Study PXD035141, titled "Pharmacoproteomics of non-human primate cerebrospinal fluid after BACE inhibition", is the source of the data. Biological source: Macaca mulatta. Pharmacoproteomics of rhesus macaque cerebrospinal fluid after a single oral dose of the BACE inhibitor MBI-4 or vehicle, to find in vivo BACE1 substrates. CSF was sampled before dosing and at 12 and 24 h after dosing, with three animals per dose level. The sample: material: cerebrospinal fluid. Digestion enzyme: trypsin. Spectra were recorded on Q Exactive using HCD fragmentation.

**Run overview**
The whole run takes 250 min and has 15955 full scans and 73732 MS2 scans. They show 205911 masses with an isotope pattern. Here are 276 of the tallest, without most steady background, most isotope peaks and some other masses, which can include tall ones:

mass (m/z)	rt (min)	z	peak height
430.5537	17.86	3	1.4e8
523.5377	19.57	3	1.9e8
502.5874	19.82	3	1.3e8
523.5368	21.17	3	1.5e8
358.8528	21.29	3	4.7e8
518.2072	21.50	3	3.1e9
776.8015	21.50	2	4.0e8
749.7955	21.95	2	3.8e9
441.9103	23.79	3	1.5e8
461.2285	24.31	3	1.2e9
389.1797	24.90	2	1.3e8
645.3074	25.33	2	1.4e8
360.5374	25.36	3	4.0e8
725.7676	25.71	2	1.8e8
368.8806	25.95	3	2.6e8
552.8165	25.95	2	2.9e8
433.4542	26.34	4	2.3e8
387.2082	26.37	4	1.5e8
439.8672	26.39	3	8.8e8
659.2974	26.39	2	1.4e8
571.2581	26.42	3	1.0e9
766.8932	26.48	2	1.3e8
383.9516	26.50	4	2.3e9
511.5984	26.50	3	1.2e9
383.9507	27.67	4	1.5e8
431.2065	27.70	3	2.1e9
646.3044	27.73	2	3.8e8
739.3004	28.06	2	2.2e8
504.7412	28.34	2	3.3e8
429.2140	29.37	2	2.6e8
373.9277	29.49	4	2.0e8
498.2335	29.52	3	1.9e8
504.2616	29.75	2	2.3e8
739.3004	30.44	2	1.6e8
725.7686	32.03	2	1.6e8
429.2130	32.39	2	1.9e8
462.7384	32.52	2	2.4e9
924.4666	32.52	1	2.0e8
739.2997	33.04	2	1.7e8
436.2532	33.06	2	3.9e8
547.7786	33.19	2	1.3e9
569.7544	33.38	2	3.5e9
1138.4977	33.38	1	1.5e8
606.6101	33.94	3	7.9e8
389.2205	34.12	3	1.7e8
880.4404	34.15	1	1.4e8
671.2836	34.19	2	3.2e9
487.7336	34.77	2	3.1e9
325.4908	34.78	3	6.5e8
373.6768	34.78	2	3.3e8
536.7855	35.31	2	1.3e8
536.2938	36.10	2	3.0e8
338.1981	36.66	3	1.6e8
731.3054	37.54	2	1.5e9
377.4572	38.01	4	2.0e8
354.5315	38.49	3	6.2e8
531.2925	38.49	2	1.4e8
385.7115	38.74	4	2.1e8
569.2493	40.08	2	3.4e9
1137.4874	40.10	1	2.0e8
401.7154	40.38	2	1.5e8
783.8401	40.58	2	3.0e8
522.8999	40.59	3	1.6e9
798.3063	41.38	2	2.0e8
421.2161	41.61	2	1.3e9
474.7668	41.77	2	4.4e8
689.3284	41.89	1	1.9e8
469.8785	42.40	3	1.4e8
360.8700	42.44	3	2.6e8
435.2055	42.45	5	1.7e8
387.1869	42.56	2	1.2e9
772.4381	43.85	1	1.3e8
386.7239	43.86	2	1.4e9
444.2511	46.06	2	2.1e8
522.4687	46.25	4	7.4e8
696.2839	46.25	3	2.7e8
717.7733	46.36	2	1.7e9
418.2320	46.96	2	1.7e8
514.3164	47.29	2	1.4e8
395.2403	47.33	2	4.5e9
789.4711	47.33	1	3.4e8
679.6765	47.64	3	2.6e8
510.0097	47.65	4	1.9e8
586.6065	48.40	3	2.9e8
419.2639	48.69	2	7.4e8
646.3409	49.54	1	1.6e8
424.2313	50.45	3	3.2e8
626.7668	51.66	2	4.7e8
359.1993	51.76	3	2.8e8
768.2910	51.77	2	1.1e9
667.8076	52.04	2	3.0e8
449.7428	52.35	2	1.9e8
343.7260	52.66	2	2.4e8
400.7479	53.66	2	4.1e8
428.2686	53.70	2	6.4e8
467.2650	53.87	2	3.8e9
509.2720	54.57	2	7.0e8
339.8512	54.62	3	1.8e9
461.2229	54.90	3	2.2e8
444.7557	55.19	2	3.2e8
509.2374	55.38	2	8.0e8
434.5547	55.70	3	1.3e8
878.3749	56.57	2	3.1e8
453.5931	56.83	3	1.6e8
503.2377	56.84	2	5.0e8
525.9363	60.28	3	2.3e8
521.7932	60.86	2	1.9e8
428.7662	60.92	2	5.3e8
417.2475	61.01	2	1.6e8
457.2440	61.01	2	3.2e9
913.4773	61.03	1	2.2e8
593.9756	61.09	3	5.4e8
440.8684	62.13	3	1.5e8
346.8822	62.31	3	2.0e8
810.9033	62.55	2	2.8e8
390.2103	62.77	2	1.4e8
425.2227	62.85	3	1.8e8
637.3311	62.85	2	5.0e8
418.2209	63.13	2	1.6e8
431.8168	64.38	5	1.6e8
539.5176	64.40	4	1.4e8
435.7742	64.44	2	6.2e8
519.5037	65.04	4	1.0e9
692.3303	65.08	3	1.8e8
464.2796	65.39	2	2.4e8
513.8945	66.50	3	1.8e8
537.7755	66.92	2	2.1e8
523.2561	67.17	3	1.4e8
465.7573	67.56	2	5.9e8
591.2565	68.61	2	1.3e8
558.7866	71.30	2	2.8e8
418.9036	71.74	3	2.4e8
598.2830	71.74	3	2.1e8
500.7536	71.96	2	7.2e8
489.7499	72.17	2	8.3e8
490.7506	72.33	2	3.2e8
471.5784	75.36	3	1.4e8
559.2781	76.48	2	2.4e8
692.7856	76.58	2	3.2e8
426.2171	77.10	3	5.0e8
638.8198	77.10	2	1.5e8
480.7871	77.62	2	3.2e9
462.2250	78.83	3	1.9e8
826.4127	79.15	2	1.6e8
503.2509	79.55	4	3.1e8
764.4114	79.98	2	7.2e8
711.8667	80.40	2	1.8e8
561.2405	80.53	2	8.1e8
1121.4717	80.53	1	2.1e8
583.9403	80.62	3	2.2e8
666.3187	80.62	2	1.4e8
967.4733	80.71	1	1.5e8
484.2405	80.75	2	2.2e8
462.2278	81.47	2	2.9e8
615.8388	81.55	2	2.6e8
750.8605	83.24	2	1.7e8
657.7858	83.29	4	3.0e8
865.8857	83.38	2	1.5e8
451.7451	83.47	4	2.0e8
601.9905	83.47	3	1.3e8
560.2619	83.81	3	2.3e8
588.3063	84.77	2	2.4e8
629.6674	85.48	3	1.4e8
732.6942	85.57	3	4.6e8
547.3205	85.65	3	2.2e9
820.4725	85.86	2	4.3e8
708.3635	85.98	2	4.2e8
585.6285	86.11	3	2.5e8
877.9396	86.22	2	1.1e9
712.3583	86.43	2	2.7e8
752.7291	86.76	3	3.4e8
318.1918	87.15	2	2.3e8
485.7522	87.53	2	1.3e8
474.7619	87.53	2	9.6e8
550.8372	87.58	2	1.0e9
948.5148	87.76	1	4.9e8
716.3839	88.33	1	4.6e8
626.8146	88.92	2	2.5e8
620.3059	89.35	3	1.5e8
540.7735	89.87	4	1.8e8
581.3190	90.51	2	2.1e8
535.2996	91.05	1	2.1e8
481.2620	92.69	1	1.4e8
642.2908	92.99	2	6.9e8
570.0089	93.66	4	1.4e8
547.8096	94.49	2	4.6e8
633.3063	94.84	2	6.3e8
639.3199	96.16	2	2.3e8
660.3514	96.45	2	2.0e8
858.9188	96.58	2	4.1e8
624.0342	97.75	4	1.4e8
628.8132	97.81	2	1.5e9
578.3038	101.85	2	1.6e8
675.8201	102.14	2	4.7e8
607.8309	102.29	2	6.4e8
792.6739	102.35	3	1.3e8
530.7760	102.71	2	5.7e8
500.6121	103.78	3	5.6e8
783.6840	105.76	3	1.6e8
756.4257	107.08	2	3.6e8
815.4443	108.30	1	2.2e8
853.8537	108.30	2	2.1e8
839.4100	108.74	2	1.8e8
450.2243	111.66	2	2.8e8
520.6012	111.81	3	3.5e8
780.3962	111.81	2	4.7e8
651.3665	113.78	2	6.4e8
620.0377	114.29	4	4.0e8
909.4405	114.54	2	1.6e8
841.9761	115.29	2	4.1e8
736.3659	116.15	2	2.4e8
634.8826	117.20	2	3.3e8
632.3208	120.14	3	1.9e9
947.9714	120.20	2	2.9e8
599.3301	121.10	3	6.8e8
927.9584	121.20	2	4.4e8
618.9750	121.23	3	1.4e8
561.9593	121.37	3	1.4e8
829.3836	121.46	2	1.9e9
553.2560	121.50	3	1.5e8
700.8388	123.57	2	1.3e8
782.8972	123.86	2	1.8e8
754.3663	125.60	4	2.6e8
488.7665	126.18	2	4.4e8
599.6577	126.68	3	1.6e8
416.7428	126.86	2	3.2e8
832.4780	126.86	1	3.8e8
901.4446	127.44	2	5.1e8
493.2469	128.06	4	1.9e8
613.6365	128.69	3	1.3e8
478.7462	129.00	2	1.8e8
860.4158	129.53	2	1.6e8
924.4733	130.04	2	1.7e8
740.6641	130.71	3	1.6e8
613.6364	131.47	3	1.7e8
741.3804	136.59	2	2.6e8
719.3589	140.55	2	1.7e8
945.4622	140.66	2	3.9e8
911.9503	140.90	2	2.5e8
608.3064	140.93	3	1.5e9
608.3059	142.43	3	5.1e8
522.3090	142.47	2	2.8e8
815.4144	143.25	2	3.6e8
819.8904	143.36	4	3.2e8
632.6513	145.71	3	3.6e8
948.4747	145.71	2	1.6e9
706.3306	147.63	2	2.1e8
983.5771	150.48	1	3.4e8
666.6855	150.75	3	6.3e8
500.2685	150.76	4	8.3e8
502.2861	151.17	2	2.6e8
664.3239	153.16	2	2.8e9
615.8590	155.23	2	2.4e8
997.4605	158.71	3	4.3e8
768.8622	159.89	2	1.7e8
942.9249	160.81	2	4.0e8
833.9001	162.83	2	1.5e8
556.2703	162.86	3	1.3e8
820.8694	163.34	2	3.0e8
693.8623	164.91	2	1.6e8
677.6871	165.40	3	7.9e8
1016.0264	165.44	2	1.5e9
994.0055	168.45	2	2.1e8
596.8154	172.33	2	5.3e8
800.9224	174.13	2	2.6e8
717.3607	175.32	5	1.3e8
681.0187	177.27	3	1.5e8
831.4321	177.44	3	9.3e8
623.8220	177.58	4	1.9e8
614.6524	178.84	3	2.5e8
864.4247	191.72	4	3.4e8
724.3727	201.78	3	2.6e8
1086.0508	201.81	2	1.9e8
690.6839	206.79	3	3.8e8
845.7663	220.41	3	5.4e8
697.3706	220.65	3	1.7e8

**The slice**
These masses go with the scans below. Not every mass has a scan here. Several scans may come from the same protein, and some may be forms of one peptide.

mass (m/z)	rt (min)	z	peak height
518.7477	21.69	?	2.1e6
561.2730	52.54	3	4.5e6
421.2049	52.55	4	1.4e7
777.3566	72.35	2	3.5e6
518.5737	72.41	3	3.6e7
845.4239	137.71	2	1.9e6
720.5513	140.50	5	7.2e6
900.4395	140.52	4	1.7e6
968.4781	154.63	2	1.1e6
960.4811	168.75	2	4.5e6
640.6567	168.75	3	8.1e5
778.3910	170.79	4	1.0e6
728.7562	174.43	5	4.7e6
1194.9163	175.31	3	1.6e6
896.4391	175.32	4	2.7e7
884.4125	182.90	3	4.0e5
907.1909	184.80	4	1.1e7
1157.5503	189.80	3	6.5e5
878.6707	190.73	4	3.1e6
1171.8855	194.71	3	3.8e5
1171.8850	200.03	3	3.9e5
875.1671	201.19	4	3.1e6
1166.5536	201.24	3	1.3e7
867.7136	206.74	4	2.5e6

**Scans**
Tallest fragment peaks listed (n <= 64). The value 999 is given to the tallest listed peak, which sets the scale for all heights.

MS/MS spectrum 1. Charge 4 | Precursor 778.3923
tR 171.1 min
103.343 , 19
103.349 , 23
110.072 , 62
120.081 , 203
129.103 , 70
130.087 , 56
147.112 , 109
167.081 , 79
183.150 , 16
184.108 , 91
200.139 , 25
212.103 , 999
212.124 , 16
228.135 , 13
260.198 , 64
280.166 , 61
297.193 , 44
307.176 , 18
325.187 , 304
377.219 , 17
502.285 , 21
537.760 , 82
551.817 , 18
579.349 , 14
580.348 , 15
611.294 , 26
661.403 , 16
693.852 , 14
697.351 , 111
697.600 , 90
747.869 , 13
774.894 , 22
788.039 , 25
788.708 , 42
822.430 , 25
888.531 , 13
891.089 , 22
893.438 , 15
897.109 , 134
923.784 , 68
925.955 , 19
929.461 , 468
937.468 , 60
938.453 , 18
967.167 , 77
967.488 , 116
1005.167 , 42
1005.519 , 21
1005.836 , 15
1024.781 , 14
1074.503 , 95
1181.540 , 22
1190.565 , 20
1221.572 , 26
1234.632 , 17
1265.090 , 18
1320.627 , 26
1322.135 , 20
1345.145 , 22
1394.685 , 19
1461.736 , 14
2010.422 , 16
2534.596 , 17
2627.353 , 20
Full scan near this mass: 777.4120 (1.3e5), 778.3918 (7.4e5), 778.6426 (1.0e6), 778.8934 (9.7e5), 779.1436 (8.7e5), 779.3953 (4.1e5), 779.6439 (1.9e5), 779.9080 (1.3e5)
First choice: PNLPPLVRPEVDVMC[Carbamidomethyl]TAFHDNEATFLK
Match confidence: near certain
Other candidates: none
Protein: Albumin (ALB, Q28522)
Fragment assignments:
  212.103 b2
  929.461 y24+++
  325.187 b3
  120.081 imm. F
  897.109 y23+++
  697.351 y12++
  147.112 y1
  1074.503 y9
  184.108 a2
  537.760 y9++
  967.167 y25+++
  129.103 y1-H2O
  260.198 y2
  110.072 imm. H
  937.468 y8
  130.087 y1-NH3
  297.193 a3
  1005.167 y26+++
  1221.572 y10
  611.294 y10++
  200.139 internal NL-CO
  822.430 y7
  1181.540 y20-H2O++
  1345.145 y23++
  1190.565 y20++
  307.176 b3-H2O
  579.349 y5
  228.135 internal NL

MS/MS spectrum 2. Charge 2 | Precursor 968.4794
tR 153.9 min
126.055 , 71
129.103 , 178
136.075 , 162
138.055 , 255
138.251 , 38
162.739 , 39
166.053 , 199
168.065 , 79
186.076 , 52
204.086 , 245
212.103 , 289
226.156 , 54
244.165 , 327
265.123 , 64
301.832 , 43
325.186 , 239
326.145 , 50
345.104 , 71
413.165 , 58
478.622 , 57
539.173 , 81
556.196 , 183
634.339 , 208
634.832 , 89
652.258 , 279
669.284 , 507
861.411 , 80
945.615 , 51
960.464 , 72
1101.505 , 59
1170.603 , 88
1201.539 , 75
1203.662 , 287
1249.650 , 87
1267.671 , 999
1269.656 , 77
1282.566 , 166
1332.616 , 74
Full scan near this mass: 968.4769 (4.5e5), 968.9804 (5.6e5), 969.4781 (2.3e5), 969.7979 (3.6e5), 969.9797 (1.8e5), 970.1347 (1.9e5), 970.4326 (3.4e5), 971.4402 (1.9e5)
First choice: DDNPNLPPLVRPEVDVM[Oxidation]
Match confidence: near certain
Other candidates: none
Protein: Albumin (ALB, Q28522)
Fragment assignments:
  1267.671 y11
  669.284 b6
  212.103 internal NP
  652.258 b6-NH3
  325.186 internal PNL
  634.339 y11++
  166.053 y1
  556.196 b5
  1249.650 y11-H2O
  539.173 b5-NH3
  861.411 y7
  345.104 b3
  265.123 y2
  326.145 internal NPN

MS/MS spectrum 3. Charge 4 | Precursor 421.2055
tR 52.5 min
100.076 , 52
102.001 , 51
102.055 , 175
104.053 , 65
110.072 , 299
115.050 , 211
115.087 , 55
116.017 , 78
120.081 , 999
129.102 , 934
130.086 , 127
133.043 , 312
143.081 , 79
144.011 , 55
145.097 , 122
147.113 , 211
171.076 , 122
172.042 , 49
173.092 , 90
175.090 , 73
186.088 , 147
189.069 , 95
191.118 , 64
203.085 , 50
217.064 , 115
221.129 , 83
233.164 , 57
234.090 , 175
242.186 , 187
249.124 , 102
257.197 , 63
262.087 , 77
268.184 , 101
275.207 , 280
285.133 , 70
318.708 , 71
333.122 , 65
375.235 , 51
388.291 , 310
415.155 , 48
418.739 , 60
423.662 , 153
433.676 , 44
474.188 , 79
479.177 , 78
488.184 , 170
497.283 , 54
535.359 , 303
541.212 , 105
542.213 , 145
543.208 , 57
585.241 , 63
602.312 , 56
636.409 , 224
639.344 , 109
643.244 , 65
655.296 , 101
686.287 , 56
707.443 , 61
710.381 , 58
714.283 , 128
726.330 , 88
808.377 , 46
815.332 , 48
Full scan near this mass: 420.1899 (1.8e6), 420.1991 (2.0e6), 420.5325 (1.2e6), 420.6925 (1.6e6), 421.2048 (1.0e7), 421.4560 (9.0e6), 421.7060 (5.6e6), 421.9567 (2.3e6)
First choice: C[Carbamidomethyl]TAFHDNEATFLKK
Match confidence: near certain
Other candidates: none
Protein: Albumin (ALB, Q28522)
Fragment assignments:
  120.081 imm. F
  129.102 y1-H2O
  133.043 a1
  388.291 y3
  535.359 y4
  110.072 imm. H
  275.207 y2
  636.409 y5
  147.113 y1
  242.186 internal LK
  102.055 imm. E
  234.090 a2
  488.184 b8++
  423.662 b7++
  130.086 y1-NH3
  145.097 internal TA-CO
  249.124 internal TF
  268.184 y4++
  173.092 internal TA
  221.129 internal TF-CO
  479.177 b8-H2O++
  262.087 b2
  318.708 y5++
  285.133 internal FH
  333.122 b3
  257.197 y2-H2O
  707.443 y6
  415.155 b7-NH3++

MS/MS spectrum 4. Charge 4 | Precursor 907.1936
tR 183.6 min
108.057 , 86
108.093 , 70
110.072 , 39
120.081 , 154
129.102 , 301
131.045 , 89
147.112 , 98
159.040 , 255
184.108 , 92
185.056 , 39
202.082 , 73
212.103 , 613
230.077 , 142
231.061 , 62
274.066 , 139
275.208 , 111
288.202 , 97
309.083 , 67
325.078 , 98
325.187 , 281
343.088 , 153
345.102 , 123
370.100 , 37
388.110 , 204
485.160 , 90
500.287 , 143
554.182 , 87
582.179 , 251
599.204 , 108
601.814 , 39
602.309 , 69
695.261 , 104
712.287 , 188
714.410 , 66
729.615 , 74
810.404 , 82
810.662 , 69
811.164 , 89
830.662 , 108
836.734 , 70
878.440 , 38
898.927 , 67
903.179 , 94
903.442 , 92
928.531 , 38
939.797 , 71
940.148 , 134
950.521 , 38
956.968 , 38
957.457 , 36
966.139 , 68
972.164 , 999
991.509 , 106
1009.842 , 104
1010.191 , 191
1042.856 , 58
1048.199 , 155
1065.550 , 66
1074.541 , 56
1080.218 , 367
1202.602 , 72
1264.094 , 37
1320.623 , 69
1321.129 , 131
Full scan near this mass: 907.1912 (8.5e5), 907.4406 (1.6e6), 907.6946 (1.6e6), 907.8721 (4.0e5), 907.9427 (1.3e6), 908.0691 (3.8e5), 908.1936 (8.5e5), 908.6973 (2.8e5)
First choice: [Carbamyl]-DDNPNLPPLVRPEVDVMC[Carbamidomethyl]TAFHDNEATFLKK
Match confidence: long shot
Other candidates: none
Protein: Albumin (ALB, Q28522), if the peptide is right
Fragment assignments:
  972.164 y25+++
  212.103 internal NP
  1080.218 y28+++
  129.102 y1-H2O
  325.187 internal PNL
  159.040 b1
  582.179 b5-NH3
  388.110 b3
  712.287 b6
  120.081 imm. F
  230.077 internal DN
  274.066 b2
  275.208 y2
  599.204 b5
  695.261 b6-NH3
  1009.842 y26+++
  147.112 y1
  184.108 internal NP-CO
  485.160 b4
  131.045 a1
  202.082 internal DN-CO
  1202.602 y10
  939.797 y24+++
  836.734 y21+++
  898.927 b16-NH3++
  1065.550 y9
  601.814 y10++
  110.072 imm. H
  950.521 y8
  370.100 b3-H2O

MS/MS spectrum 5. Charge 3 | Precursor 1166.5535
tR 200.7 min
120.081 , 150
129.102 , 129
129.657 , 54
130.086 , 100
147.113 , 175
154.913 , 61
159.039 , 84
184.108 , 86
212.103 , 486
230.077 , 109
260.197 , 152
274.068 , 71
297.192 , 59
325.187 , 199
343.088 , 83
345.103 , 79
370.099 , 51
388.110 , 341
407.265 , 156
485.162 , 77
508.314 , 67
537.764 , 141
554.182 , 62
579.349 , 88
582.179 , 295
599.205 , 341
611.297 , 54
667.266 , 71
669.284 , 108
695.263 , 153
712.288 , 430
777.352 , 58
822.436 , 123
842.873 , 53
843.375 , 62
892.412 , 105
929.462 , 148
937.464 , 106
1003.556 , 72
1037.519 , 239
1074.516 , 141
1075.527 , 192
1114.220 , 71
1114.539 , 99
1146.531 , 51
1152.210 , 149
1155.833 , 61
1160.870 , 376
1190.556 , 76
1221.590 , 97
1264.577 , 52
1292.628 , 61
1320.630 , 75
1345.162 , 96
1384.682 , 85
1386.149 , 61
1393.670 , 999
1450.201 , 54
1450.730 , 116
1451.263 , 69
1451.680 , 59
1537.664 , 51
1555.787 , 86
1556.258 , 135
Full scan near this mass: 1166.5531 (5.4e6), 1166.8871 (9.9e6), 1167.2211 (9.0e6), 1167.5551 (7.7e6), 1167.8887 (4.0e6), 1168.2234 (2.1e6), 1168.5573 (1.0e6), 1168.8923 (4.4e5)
Relative to scan 1, this peptide measures about 387.10 Da heavier. Shared peaks include scan 1's y7, y8, y9, y9++, y10, y10++, y20++ and y23++. Shifted by that mass: that scan's b2 to 599.205 (b5 here), b3 to 712.288 (b6 here).
First choice: [Carbamyl]-DDNPNLPPLVRPEVDVMC[Carbamidomethyl]TAFHDNEATFLK
Match confidence: very likely
Other candidates: none
Protein: Albumin (ALB, Q28522)
Fragment assignments:
  1393.670 y12
  212.103 internal NP
  712.288 b6
  1160.870 parent-NH3+++
  388.110 b3
  599.205 b5
  582.179 b5-NH3
  1037.519 y27+++
  325.187 internal PNL
  1075.527 y28+++
  147.113 y1
  407.265 y3
  695.263 b6-NH3
  260.197 y2
  120.081 imm. F
  1074.516 y9
  537.764 y9++
  129.102 y1-H2O
  822.436 y7
  230.077 internal DN
  937.464 y8
  892.412 y15++
  130.086 y1-NH3
  1221.590 y10
  1345.162 y23++
  579.349 y5
  184.108 internal NP-CO
  1555.787 y27++
  1384.682 y24-H2O++
  159.039 b1
  485.162 b4
  1190.556 y20++
  274.068 b2
  508.314 y4
  843.375 y14++ 13C
  1292.628 y11
  777.352 y13++
  611.297 y10++
  842.873 y14++
  370.099 b3-H2O

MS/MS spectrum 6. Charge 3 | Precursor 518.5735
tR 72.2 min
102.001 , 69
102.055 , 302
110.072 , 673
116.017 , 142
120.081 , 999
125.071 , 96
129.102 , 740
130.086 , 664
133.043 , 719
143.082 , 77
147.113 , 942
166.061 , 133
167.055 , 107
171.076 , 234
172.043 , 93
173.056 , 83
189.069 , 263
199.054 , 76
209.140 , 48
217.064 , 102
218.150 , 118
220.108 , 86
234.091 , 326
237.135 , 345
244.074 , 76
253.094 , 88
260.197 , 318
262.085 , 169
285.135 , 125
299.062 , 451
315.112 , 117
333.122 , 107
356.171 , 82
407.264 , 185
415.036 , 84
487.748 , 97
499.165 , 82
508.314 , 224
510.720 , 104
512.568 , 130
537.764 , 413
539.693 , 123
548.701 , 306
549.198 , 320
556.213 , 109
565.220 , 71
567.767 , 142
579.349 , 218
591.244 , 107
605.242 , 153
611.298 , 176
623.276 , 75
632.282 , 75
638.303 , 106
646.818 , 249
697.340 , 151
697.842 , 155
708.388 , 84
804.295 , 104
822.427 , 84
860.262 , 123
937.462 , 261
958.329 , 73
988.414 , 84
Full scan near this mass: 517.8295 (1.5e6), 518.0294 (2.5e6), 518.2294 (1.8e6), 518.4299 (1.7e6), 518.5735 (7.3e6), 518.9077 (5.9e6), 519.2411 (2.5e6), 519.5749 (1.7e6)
Relative to scan 3, this peptide measures about 128.09 Da lighter. Recurring here: scan 3's b2, b3 and y1. Shifted by that mass: scan 3's y3 to 260.197 (y2 here), y4 to 407.264 (y3 here), y5 to 508.314 (y4 here), y6 to 579.349 (y5 here).
First choice: C[Carbamidomethyl]TAFHDNEATFLK
Match confidence: near certain
Other candidates: none
Protein: Albumin (ALB, Q28522)
Fragment assignments:
  120.081 imm. F
  147.113 y1
  129.102 y1-H2O
  133.043 a1
  110.072 imm. H
  130.086 y1-NH3
  537.764 y9++
  234.091 a2
  260.197 y2
  102.055 imm. E
  937.462 y8
  646.818 y11++
  508.314 y4
  579.349 y5
  407.264 y3
  611.298 y10++
  262.085 b2
  697.842 y12++ 13C
  697.340 y12++
  512.568 parent-H2O+++
  285.135 internal FH
  315.112 b3-H2O
  333.122 b3
  638.303 y11-NH3++
  253.094 internal HD
  822.427 y7
  708.388 y6
  356.171 internal AFH
  244.074 b2-H2O
  958.329 b8-NH3
  565.220 b10-H2O++

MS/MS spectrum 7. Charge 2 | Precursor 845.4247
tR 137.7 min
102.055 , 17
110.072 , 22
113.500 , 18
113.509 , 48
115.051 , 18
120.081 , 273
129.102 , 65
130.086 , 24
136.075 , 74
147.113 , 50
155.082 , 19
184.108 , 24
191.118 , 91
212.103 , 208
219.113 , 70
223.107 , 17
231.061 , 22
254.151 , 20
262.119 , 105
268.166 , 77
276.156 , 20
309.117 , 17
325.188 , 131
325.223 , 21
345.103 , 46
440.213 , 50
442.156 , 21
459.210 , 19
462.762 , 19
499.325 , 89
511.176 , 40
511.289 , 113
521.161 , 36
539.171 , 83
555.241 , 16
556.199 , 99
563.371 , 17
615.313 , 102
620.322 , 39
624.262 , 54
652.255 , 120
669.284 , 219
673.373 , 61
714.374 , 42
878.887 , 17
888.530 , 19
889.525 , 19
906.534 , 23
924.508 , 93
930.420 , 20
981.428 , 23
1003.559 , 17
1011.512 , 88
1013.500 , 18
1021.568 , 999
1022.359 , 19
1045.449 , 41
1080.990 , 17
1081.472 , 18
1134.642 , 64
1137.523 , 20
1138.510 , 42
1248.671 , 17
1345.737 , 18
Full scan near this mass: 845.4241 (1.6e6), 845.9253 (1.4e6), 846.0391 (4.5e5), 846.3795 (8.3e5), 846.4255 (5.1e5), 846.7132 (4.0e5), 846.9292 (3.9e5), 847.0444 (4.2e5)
Against scan 2, this peptide measures about 246.11 Da lighter. Shared peaks include that scan's b3, b5 and b6. Shifted by that mass, divided by the ion's charge: scan 2's y7 to 615.313 (y5 here), y11 to 1021.568 (y9 here), y11++ to 511.289 (y9++ here).
First choice: DDNPNLPPLVRPEVD
Match confidence: near certain
Other candidates: none
Protein: Albumin (ALB, Q28522)
Fragment assignments:
  1021.568 y9
  669.284 b6
  212.103 internal NP
  325.188 internal PNL
  652.255 b6-NH3
  511.289 y9++
  615.313 y5
  556.199 b5
  924.508 y8
  539.171 b5-NH3
  1134.642 y10
  673.373 y12++
  345.103 b3
  714.374 y6
  184.108 internal NP-CO
  231.061 b2
  442.156 b4
  459.210 y4
  462.762 y8++
  1345.737 y12
  1248.671 y11
  102.055 imm. E
  1003.559 y9-H2O

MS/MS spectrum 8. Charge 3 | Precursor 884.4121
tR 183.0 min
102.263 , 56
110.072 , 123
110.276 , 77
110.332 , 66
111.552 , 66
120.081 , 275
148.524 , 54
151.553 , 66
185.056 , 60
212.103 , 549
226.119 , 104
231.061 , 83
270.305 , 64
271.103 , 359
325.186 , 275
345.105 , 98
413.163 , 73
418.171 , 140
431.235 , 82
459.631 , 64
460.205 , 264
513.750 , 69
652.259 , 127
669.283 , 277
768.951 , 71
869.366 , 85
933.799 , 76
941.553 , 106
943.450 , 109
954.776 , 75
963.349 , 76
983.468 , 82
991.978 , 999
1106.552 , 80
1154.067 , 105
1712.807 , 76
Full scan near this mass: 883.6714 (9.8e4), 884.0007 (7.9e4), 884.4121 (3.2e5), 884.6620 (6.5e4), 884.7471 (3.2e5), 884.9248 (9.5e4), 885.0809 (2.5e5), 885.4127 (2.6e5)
Compared with scan 7, this peptide measures about 961.38 Da heavier. Recurring here: scan 7's b2, b3 and b6. Moved by the same mass, divided by the ion's charge: that scan's y8++ to 943.450 (y16++ here), y9++ to 991.978 (y17++ here), y12++ to 1154.067 (y20++ here).
First choice: DDNPNLPPLVRPEVDVMC[Carbamidomethyl]TAFHD
Match confidence: very likely
Other candidates: none
Protein: Albumin (ALB, Q28522)
Fragment assignments:
  991.978 y17++
  212.103 internal NP
  271.103 y2
  669.283 b6
  120.081 imm. F
  325.186 internal PNL
  418.171 y3
  652.259 b6-NH3
  110.072 imm. H
  943.450 y16++
  1154.067 y20++
  345.105 b3
  231.061 b2
  983.468 y17-NH3++

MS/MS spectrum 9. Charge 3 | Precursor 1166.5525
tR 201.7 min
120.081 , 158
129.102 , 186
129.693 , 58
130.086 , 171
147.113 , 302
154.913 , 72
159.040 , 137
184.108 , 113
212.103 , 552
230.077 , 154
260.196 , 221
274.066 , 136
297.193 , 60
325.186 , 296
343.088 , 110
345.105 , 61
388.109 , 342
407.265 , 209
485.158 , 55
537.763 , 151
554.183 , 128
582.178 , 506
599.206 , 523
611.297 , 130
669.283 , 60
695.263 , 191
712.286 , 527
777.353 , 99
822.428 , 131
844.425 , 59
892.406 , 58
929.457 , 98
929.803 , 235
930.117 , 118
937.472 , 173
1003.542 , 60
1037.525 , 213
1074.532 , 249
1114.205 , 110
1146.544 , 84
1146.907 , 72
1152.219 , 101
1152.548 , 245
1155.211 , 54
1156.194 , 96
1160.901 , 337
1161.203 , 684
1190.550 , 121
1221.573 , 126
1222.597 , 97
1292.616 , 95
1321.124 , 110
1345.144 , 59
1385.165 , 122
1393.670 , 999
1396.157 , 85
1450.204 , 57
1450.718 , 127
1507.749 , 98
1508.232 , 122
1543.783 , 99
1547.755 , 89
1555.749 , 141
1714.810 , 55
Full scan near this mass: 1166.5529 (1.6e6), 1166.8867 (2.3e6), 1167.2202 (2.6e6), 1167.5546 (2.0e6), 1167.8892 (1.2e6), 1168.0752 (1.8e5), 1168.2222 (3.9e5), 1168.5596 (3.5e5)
The same precursor as scan 5. The peaks in common include that scan's y10, y10++, y11, y12, y13++, y15++, y20++ and y23++.
First choice: [Carbamyl]-DDNPNLPPLVRPEVDVMC[Carbamidomethyl]TAFHDNEATFLK
Match confidence: very likely
Other candidates: none
Protein: Albumin (ALB, Q28522)
Fragment assignments:
  1393.670 y12
  212.103 internal NP
  712.286 b6
  599.206 b5
  582.178 b5-NH3
  388.109 b3
  1160.901 parent-NH3+++
  147.113 y1
  325.186 internal PNL
  1074.532 y9
  260.196 y2
  407.265 y3
  695.263 b6-NH3
  129.102 y1-H2O
  937.472 y8
  130.086 y1-NH3
  120.081 imm. F
  230.077 internal DN
  537.763 y9++
  1555.749 y27++
  159.040 b1
  274.066 b2
  822.428 y7
  611.297 y10++
  1450.718 y25++ 13C
  1221.573 y10
  1385.165 y24-NH3++
  1190.550 y20++
  184.108 internal NP-CO
  777.353 y13++
  1292.616 y11
  1345.144 y23++
  892.406 y15++
  1450.204 y25++
  1714.810 b15
  485.158 b4

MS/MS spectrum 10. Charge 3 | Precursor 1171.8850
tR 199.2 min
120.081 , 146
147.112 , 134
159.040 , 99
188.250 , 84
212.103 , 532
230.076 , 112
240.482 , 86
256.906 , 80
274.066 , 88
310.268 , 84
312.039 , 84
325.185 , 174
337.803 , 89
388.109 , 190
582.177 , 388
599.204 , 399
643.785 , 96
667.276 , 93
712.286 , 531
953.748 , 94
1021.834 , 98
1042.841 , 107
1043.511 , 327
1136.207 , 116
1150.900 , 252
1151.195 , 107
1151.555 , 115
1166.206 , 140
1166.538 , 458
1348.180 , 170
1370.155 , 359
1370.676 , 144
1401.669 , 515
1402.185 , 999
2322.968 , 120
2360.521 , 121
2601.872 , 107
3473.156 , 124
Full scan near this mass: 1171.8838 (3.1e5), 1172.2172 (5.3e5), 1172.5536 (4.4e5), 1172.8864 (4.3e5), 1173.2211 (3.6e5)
First choice: [Carbamyl]-DDNPNLPPLVRPEVDVM[Oxidation]C[Carbamidomethyl]TAFHDNEATFLK
Match confidence: long shot
Other candidates: none
Protein: Albumin (ALB, Q28522), if the peptide is right
Fragment assignments:
  712.286 b6
  1401.669 y24++
  1166.538 parent-NH3+++ 13C
  599.204 b5
  582.177 b5-NH3
  388.109 b3
  325.185 internal PNL
  120.081 imm. F
  1166.206 parent-NH3+++
  147.112 y1
  159.040 b1
  274.066 b2

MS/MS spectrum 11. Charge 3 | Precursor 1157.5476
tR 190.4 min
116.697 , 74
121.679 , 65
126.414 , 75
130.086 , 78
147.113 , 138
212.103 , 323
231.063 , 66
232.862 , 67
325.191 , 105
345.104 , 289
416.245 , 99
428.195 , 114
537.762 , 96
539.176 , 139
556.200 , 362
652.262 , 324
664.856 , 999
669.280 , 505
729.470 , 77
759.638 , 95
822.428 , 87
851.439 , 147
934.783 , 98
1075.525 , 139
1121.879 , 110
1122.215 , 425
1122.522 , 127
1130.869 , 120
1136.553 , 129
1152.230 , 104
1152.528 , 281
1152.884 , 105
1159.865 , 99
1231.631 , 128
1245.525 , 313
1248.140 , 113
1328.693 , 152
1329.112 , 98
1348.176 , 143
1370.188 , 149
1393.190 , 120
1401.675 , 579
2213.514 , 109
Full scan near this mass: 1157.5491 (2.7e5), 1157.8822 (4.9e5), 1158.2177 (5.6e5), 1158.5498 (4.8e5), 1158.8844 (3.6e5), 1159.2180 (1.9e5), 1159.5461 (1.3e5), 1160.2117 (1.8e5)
Relative to scan 2, this peptide measures about 1534.68 Da heavier. Shared peaks include scan 2's b3, b5 and b6. Moved by the same mass, divided by the ion's charge: that scan's y11++ to 1401.675 (y24++ here).
First choice: DDNPNLPPLVRPEVDVM[Oxidation]C[Carbamidomethyl]TAFHDNEATFLK
Match confidence: very likely
Other candidates: none
Protein: Albumin (ALB, Q28522)
Fragment assignments:
  664.856 b12++
  1401.675 y24++
  669.280 b6
  556.200 b5
  652.262 b6-NH3
  212.103 internal NP
  345.104 b3
  1328.693 b12
  539.176 b5-NH3
  1075.525 b10
  147.113 y1
  1231.631 b11
  1393.190 y24-NH3++
  537.762 y9++
  822.428 y7
  130.086 y1-NH3
  231.063 b2

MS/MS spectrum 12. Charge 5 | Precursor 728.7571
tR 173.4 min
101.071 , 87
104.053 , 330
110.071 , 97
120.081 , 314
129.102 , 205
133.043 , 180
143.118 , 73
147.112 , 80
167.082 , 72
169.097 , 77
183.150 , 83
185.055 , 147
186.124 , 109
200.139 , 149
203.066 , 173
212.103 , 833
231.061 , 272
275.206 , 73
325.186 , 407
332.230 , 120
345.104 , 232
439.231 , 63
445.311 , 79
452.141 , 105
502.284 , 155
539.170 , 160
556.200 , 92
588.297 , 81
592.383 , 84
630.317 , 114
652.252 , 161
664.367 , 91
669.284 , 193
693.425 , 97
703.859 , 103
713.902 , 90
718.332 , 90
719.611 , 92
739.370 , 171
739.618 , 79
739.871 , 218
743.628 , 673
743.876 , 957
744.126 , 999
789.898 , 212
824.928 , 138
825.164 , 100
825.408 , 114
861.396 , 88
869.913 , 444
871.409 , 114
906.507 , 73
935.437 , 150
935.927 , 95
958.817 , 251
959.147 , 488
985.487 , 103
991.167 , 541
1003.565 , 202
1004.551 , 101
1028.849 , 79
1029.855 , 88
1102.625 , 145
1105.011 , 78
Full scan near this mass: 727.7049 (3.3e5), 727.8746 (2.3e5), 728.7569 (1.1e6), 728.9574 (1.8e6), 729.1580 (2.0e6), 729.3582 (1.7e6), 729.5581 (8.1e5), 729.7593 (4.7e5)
Relative to scan 8, this peptide measures about 988.53 Da heavier. The peaks in common include scan 8's b2, b3 and b6.
First choice: DDNPNLPPLVRPEVDVMC[Carbamidomethyl]TAFHDNEATFLK[Carbamidomethyl]K
Match confidence: likely
Other candidates: none
Protein: Albumin (ALB, Q28522), if the peptide is right
Fragment assignments:
  991.167 y25+++
  959.147 y24+++ 13C
  869.913 y14++
  325.186 internal PNL
  104.053 imm. M
  120.081 imm. F
  231.061 b2
  958.817 y24+++
  345.104 b3
  739.871 y12++ 13C
  789.898 y13++
  129.102 y1-H2O
  669.284 b6
  133.043 imm. C(cam)
  203.066 a2
  739.370 y12++
  652.252 b6-NH3
  539.170 b5-NH3
  935.437 y15++
  332.230 y2
  630.317 y10++
  703.859 y11++
  110.071 imm. H
  693.425 y5
  556.200 b5
  861.396 y14-NH3++
  592.383 y4
  147.112 y1
  1028.849 y26+++
  445.311 y3
  439.231 internal NPNL

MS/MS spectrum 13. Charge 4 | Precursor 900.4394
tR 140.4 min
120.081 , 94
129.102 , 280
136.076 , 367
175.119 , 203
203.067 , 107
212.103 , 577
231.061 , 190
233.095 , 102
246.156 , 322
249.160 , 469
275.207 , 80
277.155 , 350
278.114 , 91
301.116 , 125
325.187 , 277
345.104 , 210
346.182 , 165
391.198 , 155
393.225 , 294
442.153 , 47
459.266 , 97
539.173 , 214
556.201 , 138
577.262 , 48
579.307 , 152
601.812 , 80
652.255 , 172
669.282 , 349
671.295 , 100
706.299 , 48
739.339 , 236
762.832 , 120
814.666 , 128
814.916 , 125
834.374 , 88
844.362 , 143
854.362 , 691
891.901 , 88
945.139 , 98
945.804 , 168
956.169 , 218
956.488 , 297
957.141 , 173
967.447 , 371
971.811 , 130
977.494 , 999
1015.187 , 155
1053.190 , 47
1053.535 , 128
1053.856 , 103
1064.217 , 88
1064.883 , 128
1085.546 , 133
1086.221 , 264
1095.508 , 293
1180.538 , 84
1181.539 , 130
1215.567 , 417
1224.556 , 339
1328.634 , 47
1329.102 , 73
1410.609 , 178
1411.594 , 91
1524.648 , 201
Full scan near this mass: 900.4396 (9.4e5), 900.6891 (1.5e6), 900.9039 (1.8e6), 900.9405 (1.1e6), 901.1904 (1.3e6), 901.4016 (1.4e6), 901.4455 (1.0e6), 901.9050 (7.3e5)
Compared with scan 11, this peptide measures about 128.11 Da heavier. The peaks in common include scan 11's b2, b3, b5 and b6. Shifted by that mass, divided by the ion's charge: that scan's y9++ to 601.812 (y10++ here).
First choice: DDNPNLPPLVRPEVDVM[Oxidation]C[Carbamidomethyl]TAFHDNEATFLKK
Match confidence: very likely
Other candidates: none
Protein: Albumin (ALB, Q28522)
Fragment assignments:
  977.494 y25+++
  669.282 b6
  129.102 y1-H2O
  325.187 internal PNL
  539.173 b5-NH3
  345.104 b3
  231.061 b2
  652.255 b6-NH3
  1015.187 y26+++
  556.201 b5
  1085.546 y28+++
  203.067 a2
  945.139 y24+++
  120.081 imm. F
  601.812 y10++
  275.207 y2
  1053.190 y27+++
  442.153 b4

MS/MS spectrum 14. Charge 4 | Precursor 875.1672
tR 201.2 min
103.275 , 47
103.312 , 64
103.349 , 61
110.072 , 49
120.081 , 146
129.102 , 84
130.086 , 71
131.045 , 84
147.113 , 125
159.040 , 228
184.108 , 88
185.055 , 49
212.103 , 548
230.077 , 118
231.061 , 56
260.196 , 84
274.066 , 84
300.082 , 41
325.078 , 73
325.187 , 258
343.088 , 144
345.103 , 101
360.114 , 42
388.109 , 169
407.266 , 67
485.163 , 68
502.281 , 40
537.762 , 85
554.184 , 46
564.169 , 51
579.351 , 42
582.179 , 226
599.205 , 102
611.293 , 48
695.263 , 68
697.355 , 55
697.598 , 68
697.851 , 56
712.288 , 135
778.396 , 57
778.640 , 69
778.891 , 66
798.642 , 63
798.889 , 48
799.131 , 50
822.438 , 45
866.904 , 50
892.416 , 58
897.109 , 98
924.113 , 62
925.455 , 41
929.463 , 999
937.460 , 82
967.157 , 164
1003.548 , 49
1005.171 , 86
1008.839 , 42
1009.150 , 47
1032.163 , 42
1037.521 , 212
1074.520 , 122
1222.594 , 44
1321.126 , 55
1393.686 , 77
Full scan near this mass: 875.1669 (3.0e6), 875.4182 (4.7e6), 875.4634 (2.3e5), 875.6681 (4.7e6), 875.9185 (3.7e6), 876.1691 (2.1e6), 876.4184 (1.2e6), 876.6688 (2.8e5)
Same neutral mass as scan 5, at another charge. The peaks in common include scan 5's y7, y8, y9, y9++, y10++, y12, y15++ and y27+++.
First choice: [Carbamyl]-DDNPNLPPLVRPEVDVMC[Carbamidomethyl]TAFHDNEATFLK
Match confidence: very likely
Other candidates: none
Protein: Albumin (ALB, Q28522)
Fragment assignments:
  929.463 y24+++
  212.103 internal NP
  325.187 internal PNL
  159.040 b1
  582.179 b5-NH3
  1037.521 y27+++
  388.109 b3
  967.157 y25+++
  120.081 imm. F
  712.288 b6
  147.113 y1
  1074.520 y9
  230.077 internal DN
  599.205 b5
  897.109 y23+++
  184.108 internal NP-CO
  1005.171 y26+++
  537.762 y9++
  260.196 y2
  274.066 b2
  129.102 y1-H2O
  131.045 a1
  937.460 y8
  1393.686 y12
  130.086 y1-NH3
  778.640 y27++++ 13C
  695.263 b6-NH3
  485.163 b4
  407.266 y3
  778.891 y27++++ 13C2
  892.416 y15++
  778.396 y27++++
  110.072 imm. H
  611.293 y10++
  822.438 y7
  579.351 y5
  360.114 a3

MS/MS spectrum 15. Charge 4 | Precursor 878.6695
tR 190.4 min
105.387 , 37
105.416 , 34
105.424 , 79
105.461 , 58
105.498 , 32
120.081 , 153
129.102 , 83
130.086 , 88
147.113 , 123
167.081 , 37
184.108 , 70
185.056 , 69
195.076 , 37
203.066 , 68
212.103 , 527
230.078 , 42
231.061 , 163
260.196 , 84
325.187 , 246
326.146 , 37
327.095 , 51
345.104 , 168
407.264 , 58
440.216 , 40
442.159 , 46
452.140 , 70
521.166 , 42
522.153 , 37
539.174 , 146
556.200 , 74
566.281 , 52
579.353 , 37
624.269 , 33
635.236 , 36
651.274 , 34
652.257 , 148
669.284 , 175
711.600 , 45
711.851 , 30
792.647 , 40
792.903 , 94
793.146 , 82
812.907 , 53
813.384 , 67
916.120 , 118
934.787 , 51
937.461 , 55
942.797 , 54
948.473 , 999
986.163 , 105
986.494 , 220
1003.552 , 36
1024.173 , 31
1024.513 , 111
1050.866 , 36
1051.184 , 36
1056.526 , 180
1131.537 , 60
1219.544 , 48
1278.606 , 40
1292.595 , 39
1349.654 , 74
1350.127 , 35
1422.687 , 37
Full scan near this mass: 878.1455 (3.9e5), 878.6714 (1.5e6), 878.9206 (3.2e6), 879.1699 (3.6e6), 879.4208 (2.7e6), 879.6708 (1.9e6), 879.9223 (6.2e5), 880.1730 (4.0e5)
First choice: DDNPNLPPLVRPEVDVMC[Carbamidomethyl]TAFH[Carbamidomethyl]DNEATFLK
Match confidence: toss-up
Other candidates: none
Protein: Albumin (ALB, Q28522), if the peptide is right
Fragment assignments:
  948.473 y24+++
  212.103 internal NP
  325.187 internal PNL
  986.494 y25+++ 13C
  1056.526 y27+++
  669.284 b6
  345.104 b3
  231.061 b2
  120.081 imm. F
  652.257 b6-NH3
  539.174 b5-NH3
  147.113 y1
  916.120 y23+++
  986.163 y25+++
  792.903 y27++++ 13C
  130.086 y1-NH3
  260.196 y2
  129.102 y1-H2O
  556.200 b5
  1349.654 y11
  184.108 internal NP-CO
  203.066 a2
  1131.537 y9
  407.264 y3
  937.461 y8
  566.281 y9++
  327.095 b3-H2O
  442.159 b4
  230.078 internal DN
  1278.606 y10
  792.647 y27++++
  579.353 y5
  326.146 internal NPN
  651.274 b6-H2O
  1024.173 y26+++

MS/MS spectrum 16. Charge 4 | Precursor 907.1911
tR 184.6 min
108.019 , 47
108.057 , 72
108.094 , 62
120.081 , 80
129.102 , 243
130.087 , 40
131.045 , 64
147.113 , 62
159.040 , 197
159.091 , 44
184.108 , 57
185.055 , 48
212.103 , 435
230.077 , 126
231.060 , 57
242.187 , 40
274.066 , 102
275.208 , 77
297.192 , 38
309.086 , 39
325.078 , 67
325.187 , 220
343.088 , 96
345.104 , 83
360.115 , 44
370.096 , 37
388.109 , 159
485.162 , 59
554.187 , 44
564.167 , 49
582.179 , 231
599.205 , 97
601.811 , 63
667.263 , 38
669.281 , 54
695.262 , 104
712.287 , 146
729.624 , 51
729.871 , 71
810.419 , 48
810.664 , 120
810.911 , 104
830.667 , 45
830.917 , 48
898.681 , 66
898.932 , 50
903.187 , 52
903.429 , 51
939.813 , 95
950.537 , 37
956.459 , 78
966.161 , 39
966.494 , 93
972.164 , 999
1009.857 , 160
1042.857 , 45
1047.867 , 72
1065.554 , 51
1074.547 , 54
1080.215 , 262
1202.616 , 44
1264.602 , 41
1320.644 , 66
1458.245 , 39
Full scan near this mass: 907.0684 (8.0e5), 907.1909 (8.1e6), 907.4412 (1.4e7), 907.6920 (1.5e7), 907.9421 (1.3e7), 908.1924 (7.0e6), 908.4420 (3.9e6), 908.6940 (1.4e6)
First choice: [Carbamyl]-DDNPNLPPLVRPEVDVMC[Carbamidomethyl]TAFHDNEATFLKK
Match confidence: long shot
Other candidates: none
Protein: Albumin (ALB, Q28522), if the peptide is right
Fragment assignments:
  972.164 y25+++
  212.103 internal NP
  1080.215 y28+++
  129.102 y1-H2O
  582.179 b5-NH3
  325.187 internal PNL
  159.040 b1
  1009.857 y26+++
  388.109 b3
  712.287 b6
  230.077 internal DN
  810.664 y28++++ 13C
  810.911 y28++++ 13C2
  695.262 b6-NH3
  274.066 b2
  599.205 b5
  939.813 y24+++
  120.081 imm. F
  956.459 y16++
  275.208 y2
  1047.867 y27+++
  131.045 a1
  601.811 y10++
  147.113 y1
  485.162 b4
  184.108 internal NP-CO
  1065.554 y9
  810.419 y28++++
  360.115 a3
  1202.616 y10
  130.087 y1-NH3
  242.187 internal LK
  370.096 b3-H2O
  950.537 y8

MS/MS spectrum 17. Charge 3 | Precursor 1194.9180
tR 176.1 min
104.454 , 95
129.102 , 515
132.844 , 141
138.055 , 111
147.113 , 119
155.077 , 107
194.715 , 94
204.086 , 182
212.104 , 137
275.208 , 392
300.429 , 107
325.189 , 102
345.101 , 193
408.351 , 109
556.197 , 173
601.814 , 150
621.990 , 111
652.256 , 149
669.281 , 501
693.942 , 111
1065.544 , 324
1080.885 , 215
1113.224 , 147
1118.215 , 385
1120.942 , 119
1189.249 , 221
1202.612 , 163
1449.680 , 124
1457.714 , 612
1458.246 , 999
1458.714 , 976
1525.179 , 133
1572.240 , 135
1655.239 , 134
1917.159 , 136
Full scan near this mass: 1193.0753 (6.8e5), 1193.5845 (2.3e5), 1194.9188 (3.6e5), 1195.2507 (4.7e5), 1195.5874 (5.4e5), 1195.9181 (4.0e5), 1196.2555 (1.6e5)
Relative to scan 13, the neutral mass is about 16.00 Da lighter. Recurring here: that scan's b3, b5, b6, y2 and y10++.
First choice: DDNPNLPPLVRPEVDVMC[Carbamidomethyl]TAFHDNEATFLKK
Match confidence: very likely
Other candidates: none
Protein: Albumin (ALB, Q28522)
Fragment assignments:
  1458.714 b13 13C
  1457.714 b13
  129.102 y1-H2O
  669.281 b6
  275.208 y2
  1065.544 y9
  1189.249 parent-NH3+++
  345.101 b3
  556.197 b5
  1202.612 y10
  601.814 y10++
  652.256 b6-NH3
  147.113 y1

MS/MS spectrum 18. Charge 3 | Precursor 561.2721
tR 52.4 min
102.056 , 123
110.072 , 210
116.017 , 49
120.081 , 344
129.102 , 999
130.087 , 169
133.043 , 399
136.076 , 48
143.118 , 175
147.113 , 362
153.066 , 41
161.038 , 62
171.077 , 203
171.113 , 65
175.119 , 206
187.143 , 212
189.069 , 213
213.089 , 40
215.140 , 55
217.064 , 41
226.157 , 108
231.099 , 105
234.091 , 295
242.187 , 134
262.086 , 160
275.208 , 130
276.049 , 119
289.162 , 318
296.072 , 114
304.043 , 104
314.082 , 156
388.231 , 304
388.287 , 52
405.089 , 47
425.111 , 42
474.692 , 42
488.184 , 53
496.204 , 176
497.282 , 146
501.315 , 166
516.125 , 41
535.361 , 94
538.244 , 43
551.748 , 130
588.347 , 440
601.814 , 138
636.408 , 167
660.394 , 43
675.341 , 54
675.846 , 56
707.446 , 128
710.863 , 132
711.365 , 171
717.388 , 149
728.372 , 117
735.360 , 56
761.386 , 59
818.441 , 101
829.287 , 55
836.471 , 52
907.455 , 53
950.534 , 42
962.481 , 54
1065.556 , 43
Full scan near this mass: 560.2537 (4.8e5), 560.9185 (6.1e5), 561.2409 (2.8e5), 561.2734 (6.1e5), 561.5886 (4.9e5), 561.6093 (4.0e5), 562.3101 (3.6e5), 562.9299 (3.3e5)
The same neutral mass as scan 3, at another charge and at about the same time. Recurring here: that scan's b2, b8++, y1, y2, y3, y4, y5 and y6.
First choice: C[Carbamidomethyl]TAFHDNEATFLKK
Match confidence: near certain
Other candidates: none
Protein: Albumin (ALB, Q28522)
Fragment assignments:
  129.102 y1-H2O
  133.043 a1
  147.113 y1
  120.081 imm. F
  234.091 a2
  110.072 imm. H
  711.365 y12++ 13C
  130.087 y1-NH3
  636.408 y5
  262.086 b2
  601.814 y10++
  710.863 y12++
  275.208 y2
  707.446 y6
  102.056 imm. E
  535.361 y4
  761.386 y13++
  675.846 y11++ 13C
  829.287 b7-NH3
  675.341 y11++
  488.184 b8++
  388.287 y3
  1065.556 y9
  950.534 y8

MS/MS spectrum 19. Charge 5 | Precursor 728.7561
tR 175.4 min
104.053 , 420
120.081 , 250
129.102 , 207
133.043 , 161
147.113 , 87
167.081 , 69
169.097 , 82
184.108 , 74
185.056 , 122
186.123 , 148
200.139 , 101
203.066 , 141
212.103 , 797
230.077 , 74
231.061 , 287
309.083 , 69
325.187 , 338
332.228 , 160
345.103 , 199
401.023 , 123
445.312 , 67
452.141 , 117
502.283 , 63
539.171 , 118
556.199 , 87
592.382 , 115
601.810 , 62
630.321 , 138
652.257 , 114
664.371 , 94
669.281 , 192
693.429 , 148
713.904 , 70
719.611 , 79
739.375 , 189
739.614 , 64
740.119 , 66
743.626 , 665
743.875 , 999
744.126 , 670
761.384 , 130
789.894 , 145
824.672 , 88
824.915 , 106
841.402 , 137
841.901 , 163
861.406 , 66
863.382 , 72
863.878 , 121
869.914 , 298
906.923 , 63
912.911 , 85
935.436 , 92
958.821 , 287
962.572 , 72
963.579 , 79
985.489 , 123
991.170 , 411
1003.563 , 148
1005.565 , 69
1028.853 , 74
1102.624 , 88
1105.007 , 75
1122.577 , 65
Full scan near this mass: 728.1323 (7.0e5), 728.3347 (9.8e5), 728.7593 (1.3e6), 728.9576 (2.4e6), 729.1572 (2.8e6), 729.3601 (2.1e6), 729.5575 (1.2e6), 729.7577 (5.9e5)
Against scan 17, the neutral mass is about 57.01 Da heavier. Shared peaks include scan 17's b3, b5, b6 and y1. Shifted by that mass, divided by the ion's charge: that scan's y2 to 332.228, y9 to 1122.577, y10++ to 630.321.
First choice: DDNPNLPPLVRPEVDVMC[Carbamidomethyl]TAFHDNEATFLK[Carbamidomethyl]K
Match confidence: very likely
Other candidates: none
Protein: Albumin (ALB, Q28522)
Fragment assignments:
  104.053 imm. M
  991.170 y25+++
  325.187 internal PNL
  869.914 y14++
  958.821 y24+++
  231.061 b2
  120.081 imm. F
  129.102 y1-H2O
  345.103 b3
  669.281 b6
  739.375 y12++
  133.043 imm. C(cam)
  332.228 y2
  693.429 y5
  789.894 y13++
  203.066 a2
  630.321 y10++
  539.171 b5-NH3
  592.382 y4
  652.257 b6-NH3
  935.436 y15++
  556.199 b5
  147.113 y1
  1028.853 y26+++
  863.382 b8
  445.312 y3
  861.406 y14-NH3++
  1122.577 y9

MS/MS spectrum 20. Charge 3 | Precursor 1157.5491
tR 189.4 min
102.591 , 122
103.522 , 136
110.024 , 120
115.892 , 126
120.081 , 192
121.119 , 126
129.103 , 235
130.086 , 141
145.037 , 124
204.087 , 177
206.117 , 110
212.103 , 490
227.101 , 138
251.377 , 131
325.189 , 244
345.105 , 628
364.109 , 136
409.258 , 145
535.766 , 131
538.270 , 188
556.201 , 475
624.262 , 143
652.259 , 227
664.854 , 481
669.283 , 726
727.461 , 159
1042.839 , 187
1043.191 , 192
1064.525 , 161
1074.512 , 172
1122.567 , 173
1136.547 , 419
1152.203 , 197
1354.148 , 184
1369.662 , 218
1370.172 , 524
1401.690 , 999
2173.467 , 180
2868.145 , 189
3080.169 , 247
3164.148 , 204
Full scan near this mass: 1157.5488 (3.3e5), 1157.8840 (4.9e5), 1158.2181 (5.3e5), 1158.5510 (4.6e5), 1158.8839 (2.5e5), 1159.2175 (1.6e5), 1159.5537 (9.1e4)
The same precursor as scan 11. Shared peaks include that scan's b3, b5, b6, b12++ and y24++.
First choice: DDNPNLPPLVRPEVDVM[Oxidation]C[Carbamidomethyl]TAFHDNEATFLK
Match confidence: toss-up
Other candidates: none
Protein: Albumin (ALB, Q28522), if the peptide is right
Fragment assignments:
  1401.690 y24++
  669.283 b6
  345.105 b3
  664.854 b12++
  556.201 b5
  325.189 internal PNL
  129.103 y1-H2O
  652.259 b6-NH3
  120.081 imm. F
  130.086 y1-NH3

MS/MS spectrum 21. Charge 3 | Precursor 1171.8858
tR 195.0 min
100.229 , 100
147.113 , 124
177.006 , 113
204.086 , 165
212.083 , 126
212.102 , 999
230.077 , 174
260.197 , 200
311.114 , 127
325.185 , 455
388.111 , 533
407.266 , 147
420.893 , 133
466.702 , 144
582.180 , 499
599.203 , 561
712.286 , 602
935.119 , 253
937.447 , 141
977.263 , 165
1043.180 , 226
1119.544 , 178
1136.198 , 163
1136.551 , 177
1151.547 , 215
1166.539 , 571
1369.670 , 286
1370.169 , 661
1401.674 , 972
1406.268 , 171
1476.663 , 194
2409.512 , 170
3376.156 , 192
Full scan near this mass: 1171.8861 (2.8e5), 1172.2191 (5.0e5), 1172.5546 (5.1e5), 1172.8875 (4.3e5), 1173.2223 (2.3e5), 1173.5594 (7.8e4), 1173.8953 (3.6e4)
First choice: [Carbamyl]-DDNPNLPPLVRPEVDVM[Oxidation]C[Carbamidomethyl]TAFHDNEATFLK
Match confidence: long shot
Other candidates: none
Protein: Albumin (ALB, Q28522), if the peptide is right
Fragment assignments:
  1401.674 y24++
  712.286 b6
  599.203 b5
  388.111 b3
  582.180 b5-NH3
  325.185 internal PNL
  260.197 y2
  407.266 y3
  937.447 y8
  147.113 y1

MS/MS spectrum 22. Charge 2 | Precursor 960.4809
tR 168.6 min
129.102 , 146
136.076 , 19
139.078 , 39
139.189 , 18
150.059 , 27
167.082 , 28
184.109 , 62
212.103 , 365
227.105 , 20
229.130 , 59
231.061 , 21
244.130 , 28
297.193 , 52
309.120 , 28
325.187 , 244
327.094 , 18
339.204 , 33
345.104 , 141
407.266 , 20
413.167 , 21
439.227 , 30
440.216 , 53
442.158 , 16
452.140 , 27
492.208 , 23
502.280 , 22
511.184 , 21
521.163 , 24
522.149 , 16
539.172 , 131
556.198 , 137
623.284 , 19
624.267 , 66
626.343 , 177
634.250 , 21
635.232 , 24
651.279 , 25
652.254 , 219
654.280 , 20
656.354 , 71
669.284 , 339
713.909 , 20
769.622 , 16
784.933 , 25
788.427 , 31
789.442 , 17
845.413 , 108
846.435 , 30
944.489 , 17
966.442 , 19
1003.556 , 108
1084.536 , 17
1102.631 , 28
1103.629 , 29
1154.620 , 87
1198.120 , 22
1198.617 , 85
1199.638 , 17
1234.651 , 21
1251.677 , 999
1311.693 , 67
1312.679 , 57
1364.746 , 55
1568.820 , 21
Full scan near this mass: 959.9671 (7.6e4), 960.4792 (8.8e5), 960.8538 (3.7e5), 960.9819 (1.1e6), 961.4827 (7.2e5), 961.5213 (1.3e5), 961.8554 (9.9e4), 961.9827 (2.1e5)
Against scan 2, the neutral mass is about 16.00 Da lighter. Recurring here: scan 2's b3, b5 and b6. Moved by the same mass, divided by the ion's charge: scan 2's y1 to 150.059, y7 to 845.413, y11 to 1251.677, y11++ to 626.343.
First choice: DDNPNLPPLVRPEVDVM
Match confidence: near certain
Other candidates: none
Protein: Albumin (ALB, Q28522)
Fragment assignments:
  1251.677 y11
  212.103 internal NP
  669.284 b6
  325.187 internal PNL
  652.254 b6-NH3
  626.343 y11++
  345.104 b3
  556.198 b5
  539.172 b5-NH3
  845.413 y7
  1154.620 y10
  184.109 internal NP-CO
  1364.746 y12
  788.427 y14++
  439.227 internal NPNL
  150.059 y1
  651.279 b6-H2O
  1234.651 y11-NH3
  231.061 b2
  407.266 internal PPLV
  227.105 internal PE
  327.094 b3-H2O
  944.489 y8
  442.158 b4

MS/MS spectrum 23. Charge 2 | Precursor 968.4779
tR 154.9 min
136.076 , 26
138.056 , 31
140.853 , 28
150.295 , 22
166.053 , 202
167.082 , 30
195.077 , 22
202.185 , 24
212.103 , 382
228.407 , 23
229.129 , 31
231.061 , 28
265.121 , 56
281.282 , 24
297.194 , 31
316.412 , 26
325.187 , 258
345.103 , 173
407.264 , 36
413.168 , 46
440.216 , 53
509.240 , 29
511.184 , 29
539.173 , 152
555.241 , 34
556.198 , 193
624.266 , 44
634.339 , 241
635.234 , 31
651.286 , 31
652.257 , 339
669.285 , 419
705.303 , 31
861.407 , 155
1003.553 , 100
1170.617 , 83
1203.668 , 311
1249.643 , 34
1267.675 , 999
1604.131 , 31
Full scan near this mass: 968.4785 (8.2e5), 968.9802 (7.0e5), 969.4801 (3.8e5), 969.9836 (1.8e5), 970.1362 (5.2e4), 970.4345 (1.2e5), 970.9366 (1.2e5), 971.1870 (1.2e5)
Same precursor as scan 2. Shared peaks include that scan's b3, b5, b6, y1, y2, y7, y11 and y11++.
First choice: DDNPNLPPLVRPEVDVM[Oxidation]
Match confidence: near certain
Other candidates: none
Protein: Albumin (ALB, Q28522)
Fragment assignments:
  1267.675 y11
  669.285 b6
  212.103 internal NP
  652.257 b6-NH3
  1203.668 y11-CH4SO
  325.187 internal PNL
  634.339 y11++
  166.053 y1
  556.198 b5
  345.103 b3
  861.407 y7
  539.173 b5-NH3
  1170.617 y10
  265.121 y2
  407.264 internal PPLV
  705.303 y6
  231.061 b2

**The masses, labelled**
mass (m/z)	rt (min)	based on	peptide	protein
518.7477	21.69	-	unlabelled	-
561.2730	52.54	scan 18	C[Carbamidomethyl]TAFHDNEATFLKK	ALB
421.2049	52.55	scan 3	C[Carbamidomethyl]TAFHDNEATFLKK	ALB
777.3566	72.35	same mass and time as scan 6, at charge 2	C[Carbamidomethyl]TAFHDNEATFLK	ALB
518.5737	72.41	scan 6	C[Carbamidomethyl]TAFHDNEATFLK	ALB
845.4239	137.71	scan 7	DDNPNLPPLVRPEVD	ALB
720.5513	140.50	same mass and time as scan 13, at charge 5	DDNPNLPPLVRPEVDVM[Oxidation]C[Carbamidomethyl]TAFHDNEATFLKK	ALB
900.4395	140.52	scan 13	DDNPNLPPLVRPEVDVM[Oxidation]C[Carbamidomethyl]TAFHDNEATFLKK	ALB
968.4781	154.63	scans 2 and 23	DDNPNLPPLVRPEVDVM[Oxidation]	ALB
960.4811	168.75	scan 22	DDNPNLPPLVRPEVDVM	ALB
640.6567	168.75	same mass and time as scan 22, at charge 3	DDNPNLPPLVRPEVDVM	ALB
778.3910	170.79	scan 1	PNLPPLVRPEVDVMC[Carbamidomethyl]TAFHDNEATFLK	ALB
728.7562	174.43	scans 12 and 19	DDNPNLPPLVRPEVDVMC[Carbamidomethyl]TAFHDNEATFLK[Carbamidomethyl]K	ALB
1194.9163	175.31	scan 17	DDNPNLPPLVRPEVDVMC[Carbamidomethyl]TAFHDNEATFLKK	ALB
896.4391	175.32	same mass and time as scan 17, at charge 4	DDNPNLPPLVRPEVDVMC[Carbamidomethyl]TAFHDNEATFLKK	ALB
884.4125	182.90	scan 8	DDNPNLPPLVRPEVDVMC[Carbamidomethyl]TAFHD	ALB
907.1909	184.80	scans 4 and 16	[Carbamyl]-DDNPNLPPLVRPEVDVMC[Carbamidomethyl]TAFHDNEATFLKK (only a guess)	ALB, if the peptide is right
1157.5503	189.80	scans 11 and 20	DDNPNLPPLVRPEVDVM[Oxidation]C[Carbamidomethyl]TAFHDNEATFLK	ALB
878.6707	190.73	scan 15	DDNPNLPPLVRPEVDVMC[Carbamidomethyl]TAFH[Carbamidomethyl]DNEATFLK (only a guess)	ALB, if the peptide is right
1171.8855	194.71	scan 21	[Carbamyl]-DDNPNLPPLVRPEVDVM[Oxidation]C[Carbamidomethyl]TAFHDNEATFLK (only a guess)	ALB, if the peptide is right
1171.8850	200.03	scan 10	[Carbamyl]-DDNPNLPPLVRPEVDVM[Oxidation]C[Carbamidomethyl]TAFHDNEATFLK (only a guess)	ALB, if the peptide is right
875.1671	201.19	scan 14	[Carbamyl]-DDNPNLPPLVRPEVDVMC[Carbamidomethyl]TAFHDNEATFLK	ALB
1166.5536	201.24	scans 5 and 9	[Carbamyl]-DDNPNLPPLVRPEVDVMC[Carbamidomethyl]TAFHDNEATFLK	ALB
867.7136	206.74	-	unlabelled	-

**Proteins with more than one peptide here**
- Scans 1, 2, 3, 5, 6, 7, 8, 9, 11, 13, 14, 17, 18, 19, 22 and 23: 8 peptides of Albumin (ALB, Q28522). These scans cover residues 123-153 of its 600 residues. Scans 4, 10, 12, 15, 16, 20 and 21 may belong here too.